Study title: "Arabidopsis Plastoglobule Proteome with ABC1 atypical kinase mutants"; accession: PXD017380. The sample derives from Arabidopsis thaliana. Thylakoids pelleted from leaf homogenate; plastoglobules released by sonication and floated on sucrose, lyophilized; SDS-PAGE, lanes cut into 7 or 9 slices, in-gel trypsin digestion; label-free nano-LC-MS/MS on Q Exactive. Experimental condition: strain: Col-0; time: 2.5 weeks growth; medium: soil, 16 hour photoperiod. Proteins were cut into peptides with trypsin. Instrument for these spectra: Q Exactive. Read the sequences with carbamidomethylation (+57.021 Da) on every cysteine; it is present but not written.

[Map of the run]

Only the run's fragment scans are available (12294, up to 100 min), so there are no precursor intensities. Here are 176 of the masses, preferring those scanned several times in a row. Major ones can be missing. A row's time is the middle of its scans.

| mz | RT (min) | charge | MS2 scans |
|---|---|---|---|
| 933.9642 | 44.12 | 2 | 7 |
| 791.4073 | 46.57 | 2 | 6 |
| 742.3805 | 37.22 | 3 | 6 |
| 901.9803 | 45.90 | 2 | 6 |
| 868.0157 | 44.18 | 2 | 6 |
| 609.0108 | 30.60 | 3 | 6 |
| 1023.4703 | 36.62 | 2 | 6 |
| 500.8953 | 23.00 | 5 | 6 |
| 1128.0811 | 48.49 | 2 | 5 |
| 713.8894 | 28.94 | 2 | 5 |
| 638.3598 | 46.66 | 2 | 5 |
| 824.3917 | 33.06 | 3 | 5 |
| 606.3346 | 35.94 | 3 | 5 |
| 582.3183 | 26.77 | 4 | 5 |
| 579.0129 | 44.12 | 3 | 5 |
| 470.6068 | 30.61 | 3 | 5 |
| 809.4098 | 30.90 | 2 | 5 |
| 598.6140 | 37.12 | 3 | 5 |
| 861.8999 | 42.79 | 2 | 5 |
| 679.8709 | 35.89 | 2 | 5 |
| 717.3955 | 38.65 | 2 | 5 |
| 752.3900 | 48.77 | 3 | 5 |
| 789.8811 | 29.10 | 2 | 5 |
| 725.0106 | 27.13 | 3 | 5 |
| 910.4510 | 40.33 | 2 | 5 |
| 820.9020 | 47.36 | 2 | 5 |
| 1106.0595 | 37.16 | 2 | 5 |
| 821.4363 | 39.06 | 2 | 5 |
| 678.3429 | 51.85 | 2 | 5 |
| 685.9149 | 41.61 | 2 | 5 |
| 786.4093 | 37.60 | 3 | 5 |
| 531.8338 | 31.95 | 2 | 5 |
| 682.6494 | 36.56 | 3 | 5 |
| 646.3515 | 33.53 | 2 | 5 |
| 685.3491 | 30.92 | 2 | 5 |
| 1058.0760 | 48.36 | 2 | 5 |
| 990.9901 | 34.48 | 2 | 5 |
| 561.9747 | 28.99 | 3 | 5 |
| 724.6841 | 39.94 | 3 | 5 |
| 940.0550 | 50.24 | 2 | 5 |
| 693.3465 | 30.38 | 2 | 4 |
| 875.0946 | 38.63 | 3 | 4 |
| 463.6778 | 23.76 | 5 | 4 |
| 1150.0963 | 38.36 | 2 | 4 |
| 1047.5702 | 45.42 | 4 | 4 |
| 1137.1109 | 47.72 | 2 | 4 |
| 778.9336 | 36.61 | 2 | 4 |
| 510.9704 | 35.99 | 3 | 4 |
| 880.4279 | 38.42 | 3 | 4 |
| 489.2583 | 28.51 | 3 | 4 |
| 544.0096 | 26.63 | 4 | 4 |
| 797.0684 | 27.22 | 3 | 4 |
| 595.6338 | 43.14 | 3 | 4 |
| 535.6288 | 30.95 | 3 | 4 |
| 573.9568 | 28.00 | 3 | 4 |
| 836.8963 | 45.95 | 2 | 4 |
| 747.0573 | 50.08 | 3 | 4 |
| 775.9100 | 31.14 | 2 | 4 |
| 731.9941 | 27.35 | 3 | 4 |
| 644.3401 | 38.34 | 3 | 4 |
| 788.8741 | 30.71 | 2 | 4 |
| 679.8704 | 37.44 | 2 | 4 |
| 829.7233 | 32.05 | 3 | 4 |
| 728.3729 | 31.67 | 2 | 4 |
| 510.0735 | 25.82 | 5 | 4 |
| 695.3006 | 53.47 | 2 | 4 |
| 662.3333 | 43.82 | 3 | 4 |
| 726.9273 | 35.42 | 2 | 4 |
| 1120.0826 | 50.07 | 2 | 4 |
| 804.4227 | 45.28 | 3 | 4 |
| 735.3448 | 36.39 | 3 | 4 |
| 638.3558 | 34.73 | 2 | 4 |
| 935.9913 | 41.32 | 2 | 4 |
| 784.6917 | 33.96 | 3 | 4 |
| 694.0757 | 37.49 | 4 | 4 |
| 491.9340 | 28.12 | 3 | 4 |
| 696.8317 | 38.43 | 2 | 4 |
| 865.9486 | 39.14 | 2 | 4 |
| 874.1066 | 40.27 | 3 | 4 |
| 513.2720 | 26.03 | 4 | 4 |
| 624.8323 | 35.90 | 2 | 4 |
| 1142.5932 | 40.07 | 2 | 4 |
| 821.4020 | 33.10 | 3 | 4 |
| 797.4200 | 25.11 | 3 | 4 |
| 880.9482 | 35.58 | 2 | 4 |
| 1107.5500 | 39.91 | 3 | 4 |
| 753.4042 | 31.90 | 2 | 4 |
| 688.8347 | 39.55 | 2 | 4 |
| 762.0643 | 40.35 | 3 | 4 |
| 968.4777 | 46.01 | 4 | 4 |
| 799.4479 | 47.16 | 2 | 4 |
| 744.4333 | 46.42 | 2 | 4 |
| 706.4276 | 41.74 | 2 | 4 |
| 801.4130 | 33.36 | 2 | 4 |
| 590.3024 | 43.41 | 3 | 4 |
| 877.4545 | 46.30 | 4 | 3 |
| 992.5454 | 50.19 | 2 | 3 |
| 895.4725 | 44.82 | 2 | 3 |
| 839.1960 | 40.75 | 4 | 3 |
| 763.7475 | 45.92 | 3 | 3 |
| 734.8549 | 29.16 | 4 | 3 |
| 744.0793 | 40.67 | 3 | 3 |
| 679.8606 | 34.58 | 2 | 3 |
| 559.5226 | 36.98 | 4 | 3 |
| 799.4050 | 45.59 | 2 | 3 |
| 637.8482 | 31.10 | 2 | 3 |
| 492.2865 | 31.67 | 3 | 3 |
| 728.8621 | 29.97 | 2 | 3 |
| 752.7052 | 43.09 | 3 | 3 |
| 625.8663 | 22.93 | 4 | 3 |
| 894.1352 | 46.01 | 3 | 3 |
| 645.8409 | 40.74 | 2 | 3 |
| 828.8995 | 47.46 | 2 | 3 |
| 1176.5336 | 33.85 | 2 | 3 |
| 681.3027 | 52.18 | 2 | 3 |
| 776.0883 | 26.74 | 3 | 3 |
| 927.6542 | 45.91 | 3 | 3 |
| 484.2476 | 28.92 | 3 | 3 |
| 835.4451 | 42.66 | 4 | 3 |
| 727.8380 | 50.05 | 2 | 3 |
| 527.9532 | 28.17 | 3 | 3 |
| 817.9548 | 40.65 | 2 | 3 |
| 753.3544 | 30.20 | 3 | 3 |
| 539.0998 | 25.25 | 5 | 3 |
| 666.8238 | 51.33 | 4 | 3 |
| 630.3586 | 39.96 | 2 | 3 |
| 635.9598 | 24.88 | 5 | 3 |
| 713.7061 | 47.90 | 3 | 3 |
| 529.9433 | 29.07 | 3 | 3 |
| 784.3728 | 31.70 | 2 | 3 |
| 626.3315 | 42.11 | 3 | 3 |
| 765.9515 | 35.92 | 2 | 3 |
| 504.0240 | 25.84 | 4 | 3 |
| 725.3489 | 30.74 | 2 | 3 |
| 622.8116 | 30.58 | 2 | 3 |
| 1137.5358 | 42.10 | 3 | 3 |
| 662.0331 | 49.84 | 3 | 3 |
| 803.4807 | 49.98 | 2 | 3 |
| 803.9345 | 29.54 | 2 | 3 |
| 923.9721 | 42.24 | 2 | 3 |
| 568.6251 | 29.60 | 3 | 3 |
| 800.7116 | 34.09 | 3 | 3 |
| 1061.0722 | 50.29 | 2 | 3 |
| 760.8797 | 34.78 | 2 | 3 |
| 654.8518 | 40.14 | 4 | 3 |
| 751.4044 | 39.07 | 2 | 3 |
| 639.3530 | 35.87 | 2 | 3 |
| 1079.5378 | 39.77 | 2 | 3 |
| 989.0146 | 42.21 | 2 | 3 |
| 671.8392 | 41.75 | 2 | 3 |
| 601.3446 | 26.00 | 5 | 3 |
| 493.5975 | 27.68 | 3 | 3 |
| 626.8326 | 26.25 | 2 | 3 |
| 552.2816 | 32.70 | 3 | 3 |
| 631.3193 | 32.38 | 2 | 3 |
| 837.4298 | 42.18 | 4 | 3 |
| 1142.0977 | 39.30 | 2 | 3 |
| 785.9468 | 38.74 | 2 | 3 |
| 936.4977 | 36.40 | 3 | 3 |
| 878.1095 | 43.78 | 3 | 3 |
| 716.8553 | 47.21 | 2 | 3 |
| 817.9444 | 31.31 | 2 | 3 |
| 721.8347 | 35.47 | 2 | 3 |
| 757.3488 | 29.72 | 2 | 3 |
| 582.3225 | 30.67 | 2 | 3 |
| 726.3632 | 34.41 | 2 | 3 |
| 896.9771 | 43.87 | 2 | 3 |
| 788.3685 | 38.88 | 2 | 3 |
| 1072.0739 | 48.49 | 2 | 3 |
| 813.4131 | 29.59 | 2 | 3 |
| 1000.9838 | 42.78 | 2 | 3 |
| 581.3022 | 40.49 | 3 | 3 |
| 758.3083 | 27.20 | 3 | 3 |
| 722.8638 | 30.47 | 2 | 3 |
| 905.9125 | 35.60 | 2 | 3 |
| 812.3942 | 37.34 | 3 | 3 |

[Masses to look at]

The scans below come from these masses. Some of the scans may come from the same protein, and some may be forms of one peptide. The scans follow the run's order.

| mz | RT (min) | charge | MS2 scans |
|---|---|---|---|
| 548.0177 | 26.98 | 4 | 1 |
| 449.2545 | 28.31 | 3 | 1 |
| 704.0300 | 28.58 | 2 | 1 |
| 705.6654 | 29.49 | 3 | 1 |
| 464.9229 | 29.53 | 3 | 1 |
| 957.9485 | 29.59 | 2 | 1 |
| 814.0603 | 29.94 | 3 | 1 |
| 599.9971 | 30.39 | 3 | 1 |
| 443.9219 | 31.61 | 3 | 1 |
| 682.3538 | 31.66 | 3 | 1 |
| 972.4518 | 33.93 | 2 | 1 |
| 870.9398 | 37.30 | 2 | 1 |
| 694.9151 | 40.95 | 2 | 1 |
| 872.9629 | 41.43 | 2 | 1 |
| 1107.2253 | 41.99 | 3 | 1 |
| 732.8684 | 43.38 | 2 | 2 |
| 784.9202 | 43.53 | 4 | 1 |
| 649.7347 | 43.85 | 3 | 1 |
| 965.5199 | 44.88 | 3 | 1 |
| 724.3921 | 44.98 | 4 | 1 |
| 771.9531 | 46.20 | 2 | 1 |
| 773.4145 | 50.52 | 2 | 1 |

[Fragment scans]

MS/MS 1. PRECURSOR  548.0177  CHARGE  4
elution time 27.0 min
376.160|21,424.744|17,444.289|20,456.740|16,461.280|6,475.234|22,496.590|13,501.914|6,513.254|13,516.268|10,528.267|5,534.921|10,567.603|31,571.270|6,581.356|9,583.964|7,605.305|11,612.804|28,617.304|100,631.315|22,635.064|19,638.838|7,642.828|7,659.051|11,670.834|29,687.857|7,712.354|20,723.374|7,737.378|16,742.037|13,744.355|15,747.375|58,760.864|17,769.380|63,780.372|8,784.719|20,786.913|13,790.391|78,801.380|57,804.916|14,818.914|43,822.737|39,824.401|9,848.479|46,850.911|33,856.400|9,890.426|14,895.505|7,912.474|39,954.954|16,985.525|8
ID: DLM[Oxidation]IVNMGPHHPSM[Dioxidation]HGVLR [30%]; DLM[Oxidation]IVNM[Dioxidation]GPHHPSMHGVLR [10%]; another sequence or form [60%]
The peaks do not settle the modification site.
Protein: NAD(P)H-quinone oxidoreductase subunit H, chloroplastic (ndhH, P56753), if the peptide is right
Fragment assignments under the best match:
376.160  b3
444.289  y4
567.603  y15(3+)
581.356  y5
605.305  y16(3+)
744.355  y13(2+)
801.380  y14(2+)
850.911  y15(2+)
890.426  b8

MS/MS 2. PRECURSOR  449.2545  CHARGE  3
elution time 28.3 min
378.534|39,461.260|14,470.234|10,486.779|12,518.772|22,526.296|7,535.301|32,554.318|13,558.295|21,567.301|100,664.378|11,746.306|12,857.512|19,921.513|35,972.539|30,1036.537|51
ID: VLPDGSLM[Oxidation]EIKK [90%]
Protein: Enoyl-[acyl-carrier-protein] reductase [NADH], chloroplastic (MOD1, Q9SLA8)
Fragment assignments:
378.534  y10(3+)
461.260  y8(2+)
518.772  y9(2+)
535.301  y10-CH4SO(2+)
558.295  y10-H2O(2+)
567.301  y10(2+)
664.378  y5
857.512  y8-CH4SO
921.513  y8
972.539  y9-CH4SO
1036.537  y9

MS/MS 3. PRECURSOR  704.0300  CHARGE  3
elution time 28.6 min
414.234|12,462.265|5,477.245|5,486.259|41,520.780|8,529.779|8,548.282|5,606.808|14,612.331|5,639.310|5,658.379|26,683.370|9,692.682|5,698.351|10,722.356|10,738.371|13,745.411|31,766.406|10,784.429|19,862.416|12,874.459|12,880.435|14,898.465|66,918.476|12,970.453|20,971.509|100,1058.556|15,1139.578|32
ID: KLGDPTATNPGSPESPVEVSK [99%]
Protein: hypothetical protein (AT9943_LOCUS13791, A0A7G2EVJ2)
Fragment assignments:
414.234  b4
462.265  y4
477.245  y9-H2O(2+)
486.259  y9(2+)
529.779  y10(2+)
606.808  y12(2+)
612.331  b6
658.379  y6
683.370  b7
698.351  p-NH3(3+)
745.411  y7
766.406  b8-H2O
784.429  b8
874.459  y8
880.435  b9-H2O
898.465  b9
971.509  y9
1058.556  y10
1139.578  b12

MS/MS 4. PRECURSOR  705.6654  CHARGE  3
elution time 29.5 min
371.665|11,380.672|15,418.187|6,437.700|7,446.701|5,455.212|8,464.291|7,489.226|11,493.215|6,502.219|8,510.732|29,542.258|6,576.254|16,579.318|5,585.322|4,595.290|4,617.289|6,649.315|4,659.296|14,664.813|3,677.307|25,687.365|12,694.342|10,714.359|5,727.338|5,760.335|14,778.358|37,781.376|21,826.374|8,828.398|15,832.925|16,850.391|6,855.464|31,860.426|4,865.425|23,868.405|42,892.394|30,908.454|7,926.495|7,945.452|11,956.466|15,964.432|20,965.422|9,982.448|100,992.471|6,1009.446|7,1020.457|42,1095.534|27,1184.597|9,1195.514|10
ID: RM[Oxidation]NASTTNQLNSSDDFLGK [99%]
Protein: Orf03 protein (orf03, Q38955)
Fragment assignments:
380.672  b7-H2O(2+)
418.187  b3
437.700  b8-H2O(2+)
446.701  b8(2+)
464.291  y4
489.226  b4
502.219  b9-NH3(2+)
510.732  b9(2+)
576.254  b5
579.318  y5
649.315  a6
659.296  b6-H2O
677.307  b6
694.342  y6
714.359  b7-CH4SO
760.335  b7-H2O
778.358  b7
781.376  y7
828.398  b8-CH4SO
850.391  y8-H2O
868.405  y8
892.394  b8
964.432  y9-H2O
965.422  y9-NH3
982.448  y9
1020.457  b9
1095.534  y10

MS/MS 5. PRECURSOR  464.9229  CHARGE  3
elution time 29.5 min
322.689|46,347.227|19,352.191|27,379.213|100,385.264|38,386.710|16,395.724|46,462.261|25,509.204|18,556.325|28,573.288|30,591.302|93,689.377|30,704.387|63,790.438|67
ID: IHQPNVLEDSIK [90%]
Protein: hypothetical protein (AT9943_LOCUS13791, A0A7G2EVJ2)
Fragment assignments:
347.227  y3
379.213  b3
462.261  y4
573.288  b5-NH3
591.302  y5
689.377  b6
704.387  y6

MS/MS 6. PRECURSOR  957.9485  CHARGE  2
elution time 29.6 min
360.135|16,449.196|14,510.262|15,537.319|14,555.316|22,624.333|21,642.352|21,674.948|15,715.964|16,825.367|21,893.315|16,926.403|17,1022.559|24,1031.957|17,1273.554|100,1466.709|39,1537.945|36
ID: EKPTVSPPSVEEGETEEA [60%]; another sequence or form [40%]
Protein: RNA-binding protein CP33, chloroplastic (CP33, Q39061), if the peptide is right
Fragment assignments:
449.196  y4
510.262  internal-PPSVE
555.316  b5
624.333  b6-H2O
642.352  b6
1022.559  b10
1273.554  y12
1466.709  b14

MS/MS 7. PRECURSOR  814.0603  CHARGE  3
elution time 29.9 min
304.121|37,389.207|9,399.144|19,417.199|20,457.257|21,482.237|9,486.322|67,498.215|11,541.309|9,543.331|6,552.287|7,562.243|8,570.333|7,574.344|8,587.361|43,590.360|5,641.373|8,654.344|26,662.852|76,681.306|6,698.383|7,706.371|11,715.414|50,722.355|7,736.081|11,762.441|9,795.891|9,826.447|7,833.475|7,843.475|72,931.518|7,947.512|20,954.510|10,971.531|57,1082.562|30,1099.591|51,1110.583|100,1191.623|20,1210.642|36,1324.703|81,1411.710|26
ID: STDLYTSSSSSPQQQQQTPTIR [90%]
Protein: ER membrane protein complex subunit 10 (At1g65270, A0A654EWV8)
Fragment assignments:
389.207  a4
417.199  b4
482.237  internal-PQQQ
570.333  y5-NH3
587.361  y5
654.344  y11-NH3(2+)
662.852  y11(2+)
681.306  b6
698.383  y6-NH3
706.371  y12(2+)
715.414  y6
826.447  y7-NH3
843.475  y7
954.510  y8-NH3
971.531  y8
1082.562  y9-NH3
1099.591  y9
1324.703  y11

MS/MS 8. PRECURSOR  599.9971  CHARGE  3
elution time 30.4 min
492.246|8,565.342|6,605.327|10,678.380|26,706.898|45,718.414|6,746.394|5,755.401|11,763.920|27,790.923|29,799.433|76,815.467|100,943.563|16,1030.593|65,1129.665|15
ID: SLANGPEVSKPLLETSR [99%]
Protein: Enoyl-[acyl-carrier-protein] reductase [NADH], chloroplastic (MOD1, Q9SLA8)
Fragment assignments:
492.246  y4
565.342  y10(2+)
605.327  y5
678.380  y12(2+)
706.898  y13(2+)
718.414  y6
755.401  y14-NH3(2+)
763.920  y14(2+)
790.923  y15-NH3(2+)
799.433  y15(2+)
815.467  y7
943.563  y8
1030.593  y9
1129.665  y10

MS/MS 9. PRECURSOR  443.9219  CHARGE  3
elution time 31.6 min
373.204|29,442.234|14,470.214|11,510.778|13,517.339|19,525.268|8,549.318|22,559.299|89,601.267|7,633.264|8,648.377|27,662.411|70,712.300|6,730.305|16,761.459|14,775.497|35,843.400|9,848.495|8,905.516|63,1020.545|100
Compared with scan 2, the neutral mass is about 16.00 Da lighter. Moved by the same mass, divided by the ion's charge: scan 2's y5 to 648.377, y8 to 905.516, y9 to 1020.545, y9(2+) to 510.778, y10(2+) to 559.299.
ID: VLPDGSLMEIKK [99%]
Protein: Enoyl-[acyl-carrier-protein] reductase [NADH], chloroplastic (MOD1, Q9SLA8)
Fragment assignments:
373.204  y10(3+)
510.778  y9(2+)
517.339  y4
559.299  y10(2+)
601.267  internal-PDGSLM
648.377  y5
761.459  y6
848.495  y7
905.516  y8
1020.545  y9

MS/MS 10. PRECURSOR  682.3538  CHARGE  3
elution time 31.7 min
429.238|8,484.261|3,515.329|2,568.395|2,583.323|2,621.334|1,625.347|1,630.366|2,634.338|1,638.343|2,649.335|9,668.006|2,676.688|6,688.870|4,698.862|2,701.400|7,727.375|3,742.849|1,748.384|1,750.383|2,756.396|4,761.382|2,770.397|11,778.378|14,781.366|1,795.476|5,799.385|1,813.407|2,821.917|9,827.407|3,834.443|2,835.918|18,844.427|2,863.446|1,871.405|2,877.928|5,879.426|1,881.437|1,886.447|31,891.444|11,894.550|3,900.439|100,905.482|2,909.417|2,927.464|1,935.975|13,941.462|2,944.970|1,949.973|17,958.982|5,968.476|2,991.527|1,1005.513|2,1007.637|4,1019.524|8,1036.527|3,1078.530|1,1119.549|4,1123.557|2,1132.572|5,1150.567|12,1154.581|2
ID: unassigned

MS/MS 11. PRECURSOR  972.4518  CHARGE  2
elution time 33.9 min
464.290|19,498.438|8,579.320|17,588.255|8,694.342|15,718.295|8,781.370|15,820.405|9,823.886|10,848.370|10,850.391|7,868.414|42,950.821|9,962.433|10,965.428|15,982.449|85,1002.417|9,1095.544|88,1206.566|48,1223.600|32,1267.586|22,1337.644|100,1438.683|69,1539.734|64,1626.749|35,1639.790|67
ID: MNASTTNQLNSSDDFLGK isolated at M+1 [99%]
Protein: Orf03 protein (orf03, Q38955)
Fragment assignments:
464.290  y4
579.320  y5
588.255  b6-H2O
694.342  y6
781.370  y7
848.370  b8
850.391  y8-H2O
868.414  y8
965.428  y9-NH3
982.449  y9
1095.544  y10
1206.566  y11-NH3
1223.600  y11
1337.644  y12
1438.683  y13
1539.734  y14
1626.749  y15

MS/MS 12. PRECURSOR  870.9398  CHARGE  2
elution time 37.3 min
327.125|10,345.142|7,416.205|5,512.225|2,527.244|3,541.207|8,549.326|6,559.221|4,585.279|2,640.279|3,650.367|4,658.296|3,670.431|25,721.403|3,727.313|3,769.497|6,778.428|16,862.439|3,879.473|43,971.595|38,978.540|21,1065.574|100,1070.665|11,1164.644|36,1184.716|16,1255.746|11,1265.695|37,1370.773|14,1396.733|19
ID: ESQMTVSVTGATGFIGR [99%]
Protein: Epimerase family protein SDR39U1 homolog, chloroplastic (GC1, Q9SJU9)
Fragment assignments:
345.142  b3
559.221  b5-H2O
650.367  y6
658.296  b6-H2O
721.403  y7
778.428  y8
862.439  y9-NH3
879.473  y9
978.540  y10
1065.574  y11
1164.644  y12
1265.695  y13
1396.733  y14

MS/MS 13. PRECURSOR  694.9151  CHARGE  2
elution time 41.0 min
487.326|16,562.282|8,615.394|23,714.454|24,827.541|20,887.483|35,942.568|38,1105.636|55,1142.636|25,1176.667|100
ID: VLAYDLVQGALVK [99%]
Protein: hypothetical protein (AN1_LOCUS17585, A0A654FMQ8)
Fragment assignments:
487.326  y5
615.394  y6
714.454  y7
827.541  y8
942.568  y9
1105.636  y10
1176.667  y11

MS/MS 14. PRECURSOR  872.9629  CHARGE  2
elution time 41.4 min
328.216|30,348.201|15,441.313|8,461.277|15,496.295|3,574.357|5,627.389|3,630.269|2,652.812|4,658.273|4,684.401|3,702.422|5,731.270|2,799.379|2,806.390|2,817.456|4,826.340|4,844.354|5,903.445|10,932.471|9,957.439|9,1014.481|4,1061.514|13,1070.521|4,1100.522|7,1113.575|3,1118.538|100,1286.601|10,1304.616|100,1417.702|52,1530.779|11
ID: TLILWGEDDQIISNK [99%]
Protein: F16A14.4 (Q9LMH4)
Fragment assignments:
441.313  b4
461.277  y4
574.357  y5
627.389  b5
652.812  y11(2+)
702.422  y6
932.471  y8
1061.514  y9
1100.522  y10-H2O
1118.538  y10
1286.601  y11-H2O
1304.616  y11
1417.702  y12
1530.779  y13

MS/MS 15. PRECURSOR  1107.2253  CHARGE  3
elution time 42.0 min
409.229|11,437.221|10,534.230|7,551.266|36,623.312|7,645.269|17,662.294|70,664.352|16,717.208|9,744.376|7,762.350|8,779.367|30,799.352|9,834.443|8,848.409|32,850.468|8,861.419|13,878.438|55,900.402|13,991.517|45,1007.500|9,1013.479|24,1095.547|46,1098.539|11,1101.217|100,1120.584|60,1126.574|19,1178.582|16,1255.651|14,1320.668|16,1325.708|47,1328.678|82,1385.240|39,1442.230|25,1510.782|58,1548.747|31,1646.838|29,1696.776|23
ID: unknown

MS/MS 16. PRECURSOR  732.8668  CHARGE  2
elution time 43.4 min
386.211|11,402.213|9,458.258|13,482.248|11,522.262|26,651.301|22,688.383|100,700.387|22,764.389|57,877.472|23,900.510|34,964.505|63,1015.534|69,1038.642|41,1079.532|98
ID: GTNLDSILEM[Oxidation]LDK [99%]
Protein: Tryptophan synthase alpha chain, chloroplastic (TSA1, Q42529)
Fragment assignments:
522.262  y4
651.301  y5
700.387  y6-CH4SO
764.389  y6
877.472  y7
900.510  y8-CH4SO
964.505  y8
1015.534  y9-CH4SO
1079.532  y9

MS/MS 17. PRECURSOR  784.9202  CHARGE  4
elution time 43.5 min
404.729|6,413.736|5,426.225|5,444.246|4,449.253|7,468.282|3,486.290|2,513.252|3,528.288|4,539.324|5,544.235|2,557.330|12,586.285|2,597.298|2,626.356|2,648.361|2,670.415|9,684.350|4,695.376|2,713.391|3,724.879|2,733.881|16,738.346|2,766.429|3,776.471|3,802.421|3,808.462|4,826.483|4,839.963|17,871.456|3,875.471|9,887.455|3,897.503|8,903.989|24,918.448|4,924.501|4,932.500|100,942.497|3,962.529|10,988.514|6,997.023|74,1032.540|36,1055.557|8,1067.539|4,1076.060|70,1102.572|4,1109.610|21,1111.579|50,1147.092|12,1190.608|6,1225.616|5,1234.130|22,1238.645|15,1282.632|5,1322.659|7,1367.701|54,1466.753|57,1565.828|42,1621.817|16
ID: LAISTALSSAASAEGGAIVVEEFGEKFEKPK [99%]
Protein: Large ribosomal subunit protein uL4c (RPL4, O50061)
Fragment assignments:
444.246  y7-H2O(2+)
468.282  b5-H2O
486.290  b5
539.324  b6-H2O
557.330  b6
670.415  b7
684.350  y11(2+)
724.879  y12-H2O(2+)
733.881  y12(2+)
776.471  y6
826.483  b9-H2O
839.963  y14(2+)
875.471  y15(2+)
897.503  b10-H2O
903.989  y16(2+)
932.500  y17(2+)
962.529  y8
988.514  y18-NH3(2+)
997.023  y18(2+)
1032.540  y19(2+)
1067.539  y20-NH3(2+)
1076.060  y20(2+)
1102.572  y21-H2O(2+)
1109.610  y9
1111.579  y21(2+)
1147.092  y22(2+)
1190.608  y23(2+)
1225.616  y24-NH3(2+)
1234.130  y24(2+)
1238.645  y10
1367.701  y11
1466.753  y12
1565.828  y13

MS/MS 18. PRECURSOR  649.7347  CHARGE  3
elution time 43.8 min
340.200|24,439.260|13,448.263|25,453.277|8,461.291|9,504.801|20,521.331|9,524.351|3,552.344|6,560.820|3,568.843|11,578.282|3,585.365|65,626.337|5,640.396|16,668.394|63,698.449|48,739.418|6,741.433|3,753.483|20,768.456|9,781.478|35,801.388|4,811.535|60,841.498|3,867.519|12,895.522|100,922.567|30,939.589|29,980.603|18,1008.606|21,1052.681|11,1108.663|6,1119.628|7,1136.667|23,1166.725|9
ID: IRPPGFINLQILPELVK [90%]
Protein: NAD(P)H-quinone oxidoreductase subunit H, chloroplastic (ndhH, P56753)
Fragment assignments:
439.260  b8-H2O(2+)
448.263  b8(2+)
453.277  internal-ILPE
461.291  y8-H2O(2+)
504.801  b9(2+)
568.843  b10(2+)
585.365  y5
626.337  internal-PPGFIN
640.396  a6
668.394  b6
698.449  y6
753.483  a7
781.478  b7
811.535  y7
895.522  b8
922.567  y8-NH3
939.589  y8
1008.606  b9
1052.681  y9
1119.628  b10-NH3
1136.667  b10
1166.725  y10

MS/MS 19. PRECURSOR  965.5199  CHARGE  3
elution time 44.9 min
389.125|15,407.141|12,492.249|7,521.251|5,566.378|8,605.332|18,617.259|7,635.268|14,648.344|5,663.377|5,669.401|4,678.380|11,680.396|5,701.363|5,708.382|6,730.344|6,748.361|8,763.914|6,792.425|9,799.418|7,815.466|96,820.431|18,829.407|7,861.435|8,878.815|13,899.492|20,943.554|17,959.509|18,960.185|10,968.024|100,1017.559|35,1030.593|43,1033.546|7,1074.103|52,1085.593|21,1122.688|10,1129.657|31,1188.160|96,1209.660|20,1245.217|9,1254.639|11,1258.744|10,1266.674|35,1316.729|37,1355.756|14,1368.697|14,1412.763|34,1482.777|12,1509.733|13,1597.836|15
Relative to scan 8, the neutral mass is about 1096.57 Da heavier. Shared peaks include scan 8's y5, y7, y8, y9, y10, y12(2+), y14(2+) and y15(2+).
ID: DFGSIDILVHSLANGPEVSKPLLETSR [99%]
Protein: Enoyl-[acyl-carrier-protein] reductase [NADH], chloroplastic (MOD1, Q9SLA8)
Fragment assignments:
492.249  y4
605.332  y5
617.259  b6-H2O
635.268  b6
678.380  y12(2+)
730.344  b7-H2O
748.361  b7
763.914  y14(2+)
799.418  y15(2+)
815.466  y7
861.435  b8
899.492  y17(2+)
943.554  y8
959.509  p-H2O(3+)
968.024  y18(2+)
1017.559  y19(2+)
1030.593  y9
1074.103  y20(2+)
1129.657  y10
1188.160  y22(2+)
1266.674  b24(2+)
1316.729  y25(2+)
1355.756  y12
1368.697  b13
1412.763  y13
1482.777  b14
1597.836  y15

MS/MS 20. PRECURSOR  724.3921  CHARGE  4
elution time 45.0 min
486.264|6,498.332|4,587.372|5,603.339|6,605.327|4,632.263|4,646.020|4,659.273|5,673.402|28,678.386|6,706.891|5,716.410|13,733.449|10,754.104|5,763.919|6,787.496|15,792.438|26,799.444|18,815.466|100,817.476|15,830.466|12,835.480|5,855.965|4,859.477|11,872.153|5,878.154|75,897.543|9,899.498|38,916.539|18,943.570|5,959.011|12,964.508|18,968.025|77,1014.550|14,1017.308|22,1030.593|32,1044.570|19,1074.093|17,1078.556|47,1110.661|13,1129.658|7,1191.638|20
The same neutral mass as scan 19, at another charge and at about the same time. The peaks in common include that scan's y8, y9, y10, y12(2+), y14(2+), y17(2+), y18(2+) and y20(2+).
ID: DFGSIDILVHSLANGPEVSKPLLETSR [99%]
Protein: Enoyl-[acyl-carrier-protein] reductase [NADH], chloroplastic (MOD1, Q9SLA8)
Fragment assignments:
605.327  y5
678.386  y12(2+)
706.891  y13(2+)
716.410  y20(3+)
754.104  y21(3+)
763.919  y14(2+)
792.438  y22(3+)
799.444  y15(2+)
815.466  y7
855.965  y16(2+)
878.154  y25(3+)
899.498  y17(2+)
943.570  y8
959.011  y18-H2O(2+)
968.025  y18(2+)
1030.593  y9
1074.093  y20(2+)
1129.658  y10

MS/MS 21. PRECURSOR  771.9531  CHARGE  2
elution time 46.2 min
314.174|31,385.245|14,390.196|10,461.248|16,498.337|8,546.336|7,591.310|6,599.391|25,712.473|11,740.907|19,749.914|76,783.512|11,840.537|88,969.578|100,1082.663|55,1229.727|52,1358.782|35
ID: AIEFLEGALTIIPR [99%]
Protein: Orf03 protein (orf03, Q38955)
Fragment assignments:
314.174  b3
461.248  b4
498.337  y4
599.391  y5
712.473  y6
783.512  y7
840.537  y8
969.578  y9
1082.663  y10
1229.727  y11
1358.782  y12

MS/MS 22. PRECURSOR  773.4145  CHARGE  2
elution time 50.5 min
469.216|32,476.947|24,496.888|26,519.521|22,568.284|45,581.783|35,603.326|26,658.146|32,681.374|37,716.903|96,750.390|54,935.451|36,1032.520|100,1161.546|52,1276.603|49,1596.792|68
ID: TLM[Oxidation]QLFPGQWVLP [90%]
Protein: Catalytic/ hydrolase (At2g35440, Q682E0)
Fragment assignments:
469.216  internal-PGQW
568.284  internal-PGQWV
603.326  b5
681.374  internal-PGQWVL
750.390  b6
1032.520  b9

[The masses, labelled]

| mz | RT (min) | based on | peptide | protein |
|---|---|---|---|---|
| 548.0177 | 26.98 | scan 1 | DLM[Oxidation]IVNMGPHHPSM[Dioxidation]HGVLR (only a guess) | ndhH, if the peptide is right |
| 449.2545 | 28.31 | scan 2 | VLPDGSLM[Oxidation]EIKK | MOD1 |
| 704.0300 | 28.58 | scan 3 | KLGDPTATNPGSPESPVEVSK | hypothetical protein (A0A7G2EVJ2) |
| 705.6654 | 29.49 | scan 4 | RM[Oxidation]NASTTNQLNSSDDFLGK | orf03 |
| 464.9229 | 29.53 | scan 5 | IHQPNVLEDSIK | hypothetical protein (A0A7G2EVJ2) |
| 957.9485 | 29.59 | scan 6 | EKPTVSPPSVEEGETEEA (uncertain) | CP33, if the peptide is right |
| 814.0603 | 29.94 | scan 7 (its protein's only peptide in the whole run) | STDLYTSSSSSPQQQQQTPTIR | ER membrane protein complex subunit 10 (A0A654EWV8) (rests on one peptide) |
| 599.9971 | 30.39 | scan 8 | SLANGPEVSKPLLETSR | MOD1 |
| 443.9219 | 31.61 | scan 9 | VLPDGSLMEIKK | MOD1 |
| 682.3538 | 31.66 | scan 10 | unknown | - |
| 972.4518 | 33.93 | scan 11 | MNASTTNQLNSSDDFLGK isolated at M+1 | orf03 |
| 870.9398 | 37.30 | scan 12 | ESQMTVSVTGATGFIGR | GC1 |
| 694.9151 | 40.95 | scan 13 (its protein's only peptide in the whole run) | VLAYDLVQGALVK | hypothetical protein (A0A654FMQ8) (rests on one peptide) |
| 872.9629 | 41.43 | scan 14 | TLILWGEDDQIISNK | F16A14.4 (Q9LMH4) |
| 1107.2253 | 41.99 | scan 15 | unknown | - |
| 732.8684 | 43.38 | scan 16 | GTNLDSILEM[Oxidation]LDK | TSA1 |
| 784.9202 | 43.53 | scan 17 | LAISTALSSAASAEGGAIVVEEFGEKFEKPK | RPL4 |
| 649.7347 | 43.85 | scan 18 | IRPPGFINLQILPELVK | ndhH |
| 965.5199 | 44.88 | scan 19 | DFGSIDILVHSLANGPEVSKPLLETSR | MOD1 |
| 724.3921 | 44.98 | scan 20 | DFGSIDILVHSLANGPEVSKPLLETSR | MOD1 |
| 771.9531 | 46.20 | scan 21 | AIEFLEGALTIIPR | orf03 |
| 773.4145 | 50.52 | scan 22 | TLM[Oxidation]QLFPGQWVLP | Catalytic/ hydrolase (Q682E0) |

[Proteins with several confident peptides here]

- Scans 2, 8, 9, 19 and 20: 3 peptides of Enoyl-[acyl-carrier-protein] reductase [NADH], chloroplastic (MOD1, Q9SLA8). These scans cover residues 149-160 and 202-228 of its 390 residues.
- Scans 3 and 5: 2 peptides of hypothetical protein (AT9943_LOCUS13791, A0A7G2EVJ2). These scans cover residues 8-28 and 283-294 of its 348 residues.
- Scans 4, 11 and 21: 3 peptides of Orf03 protein (orf03, Q38955). These scans cover residues 193-206 and 297-315 of its 350 residues.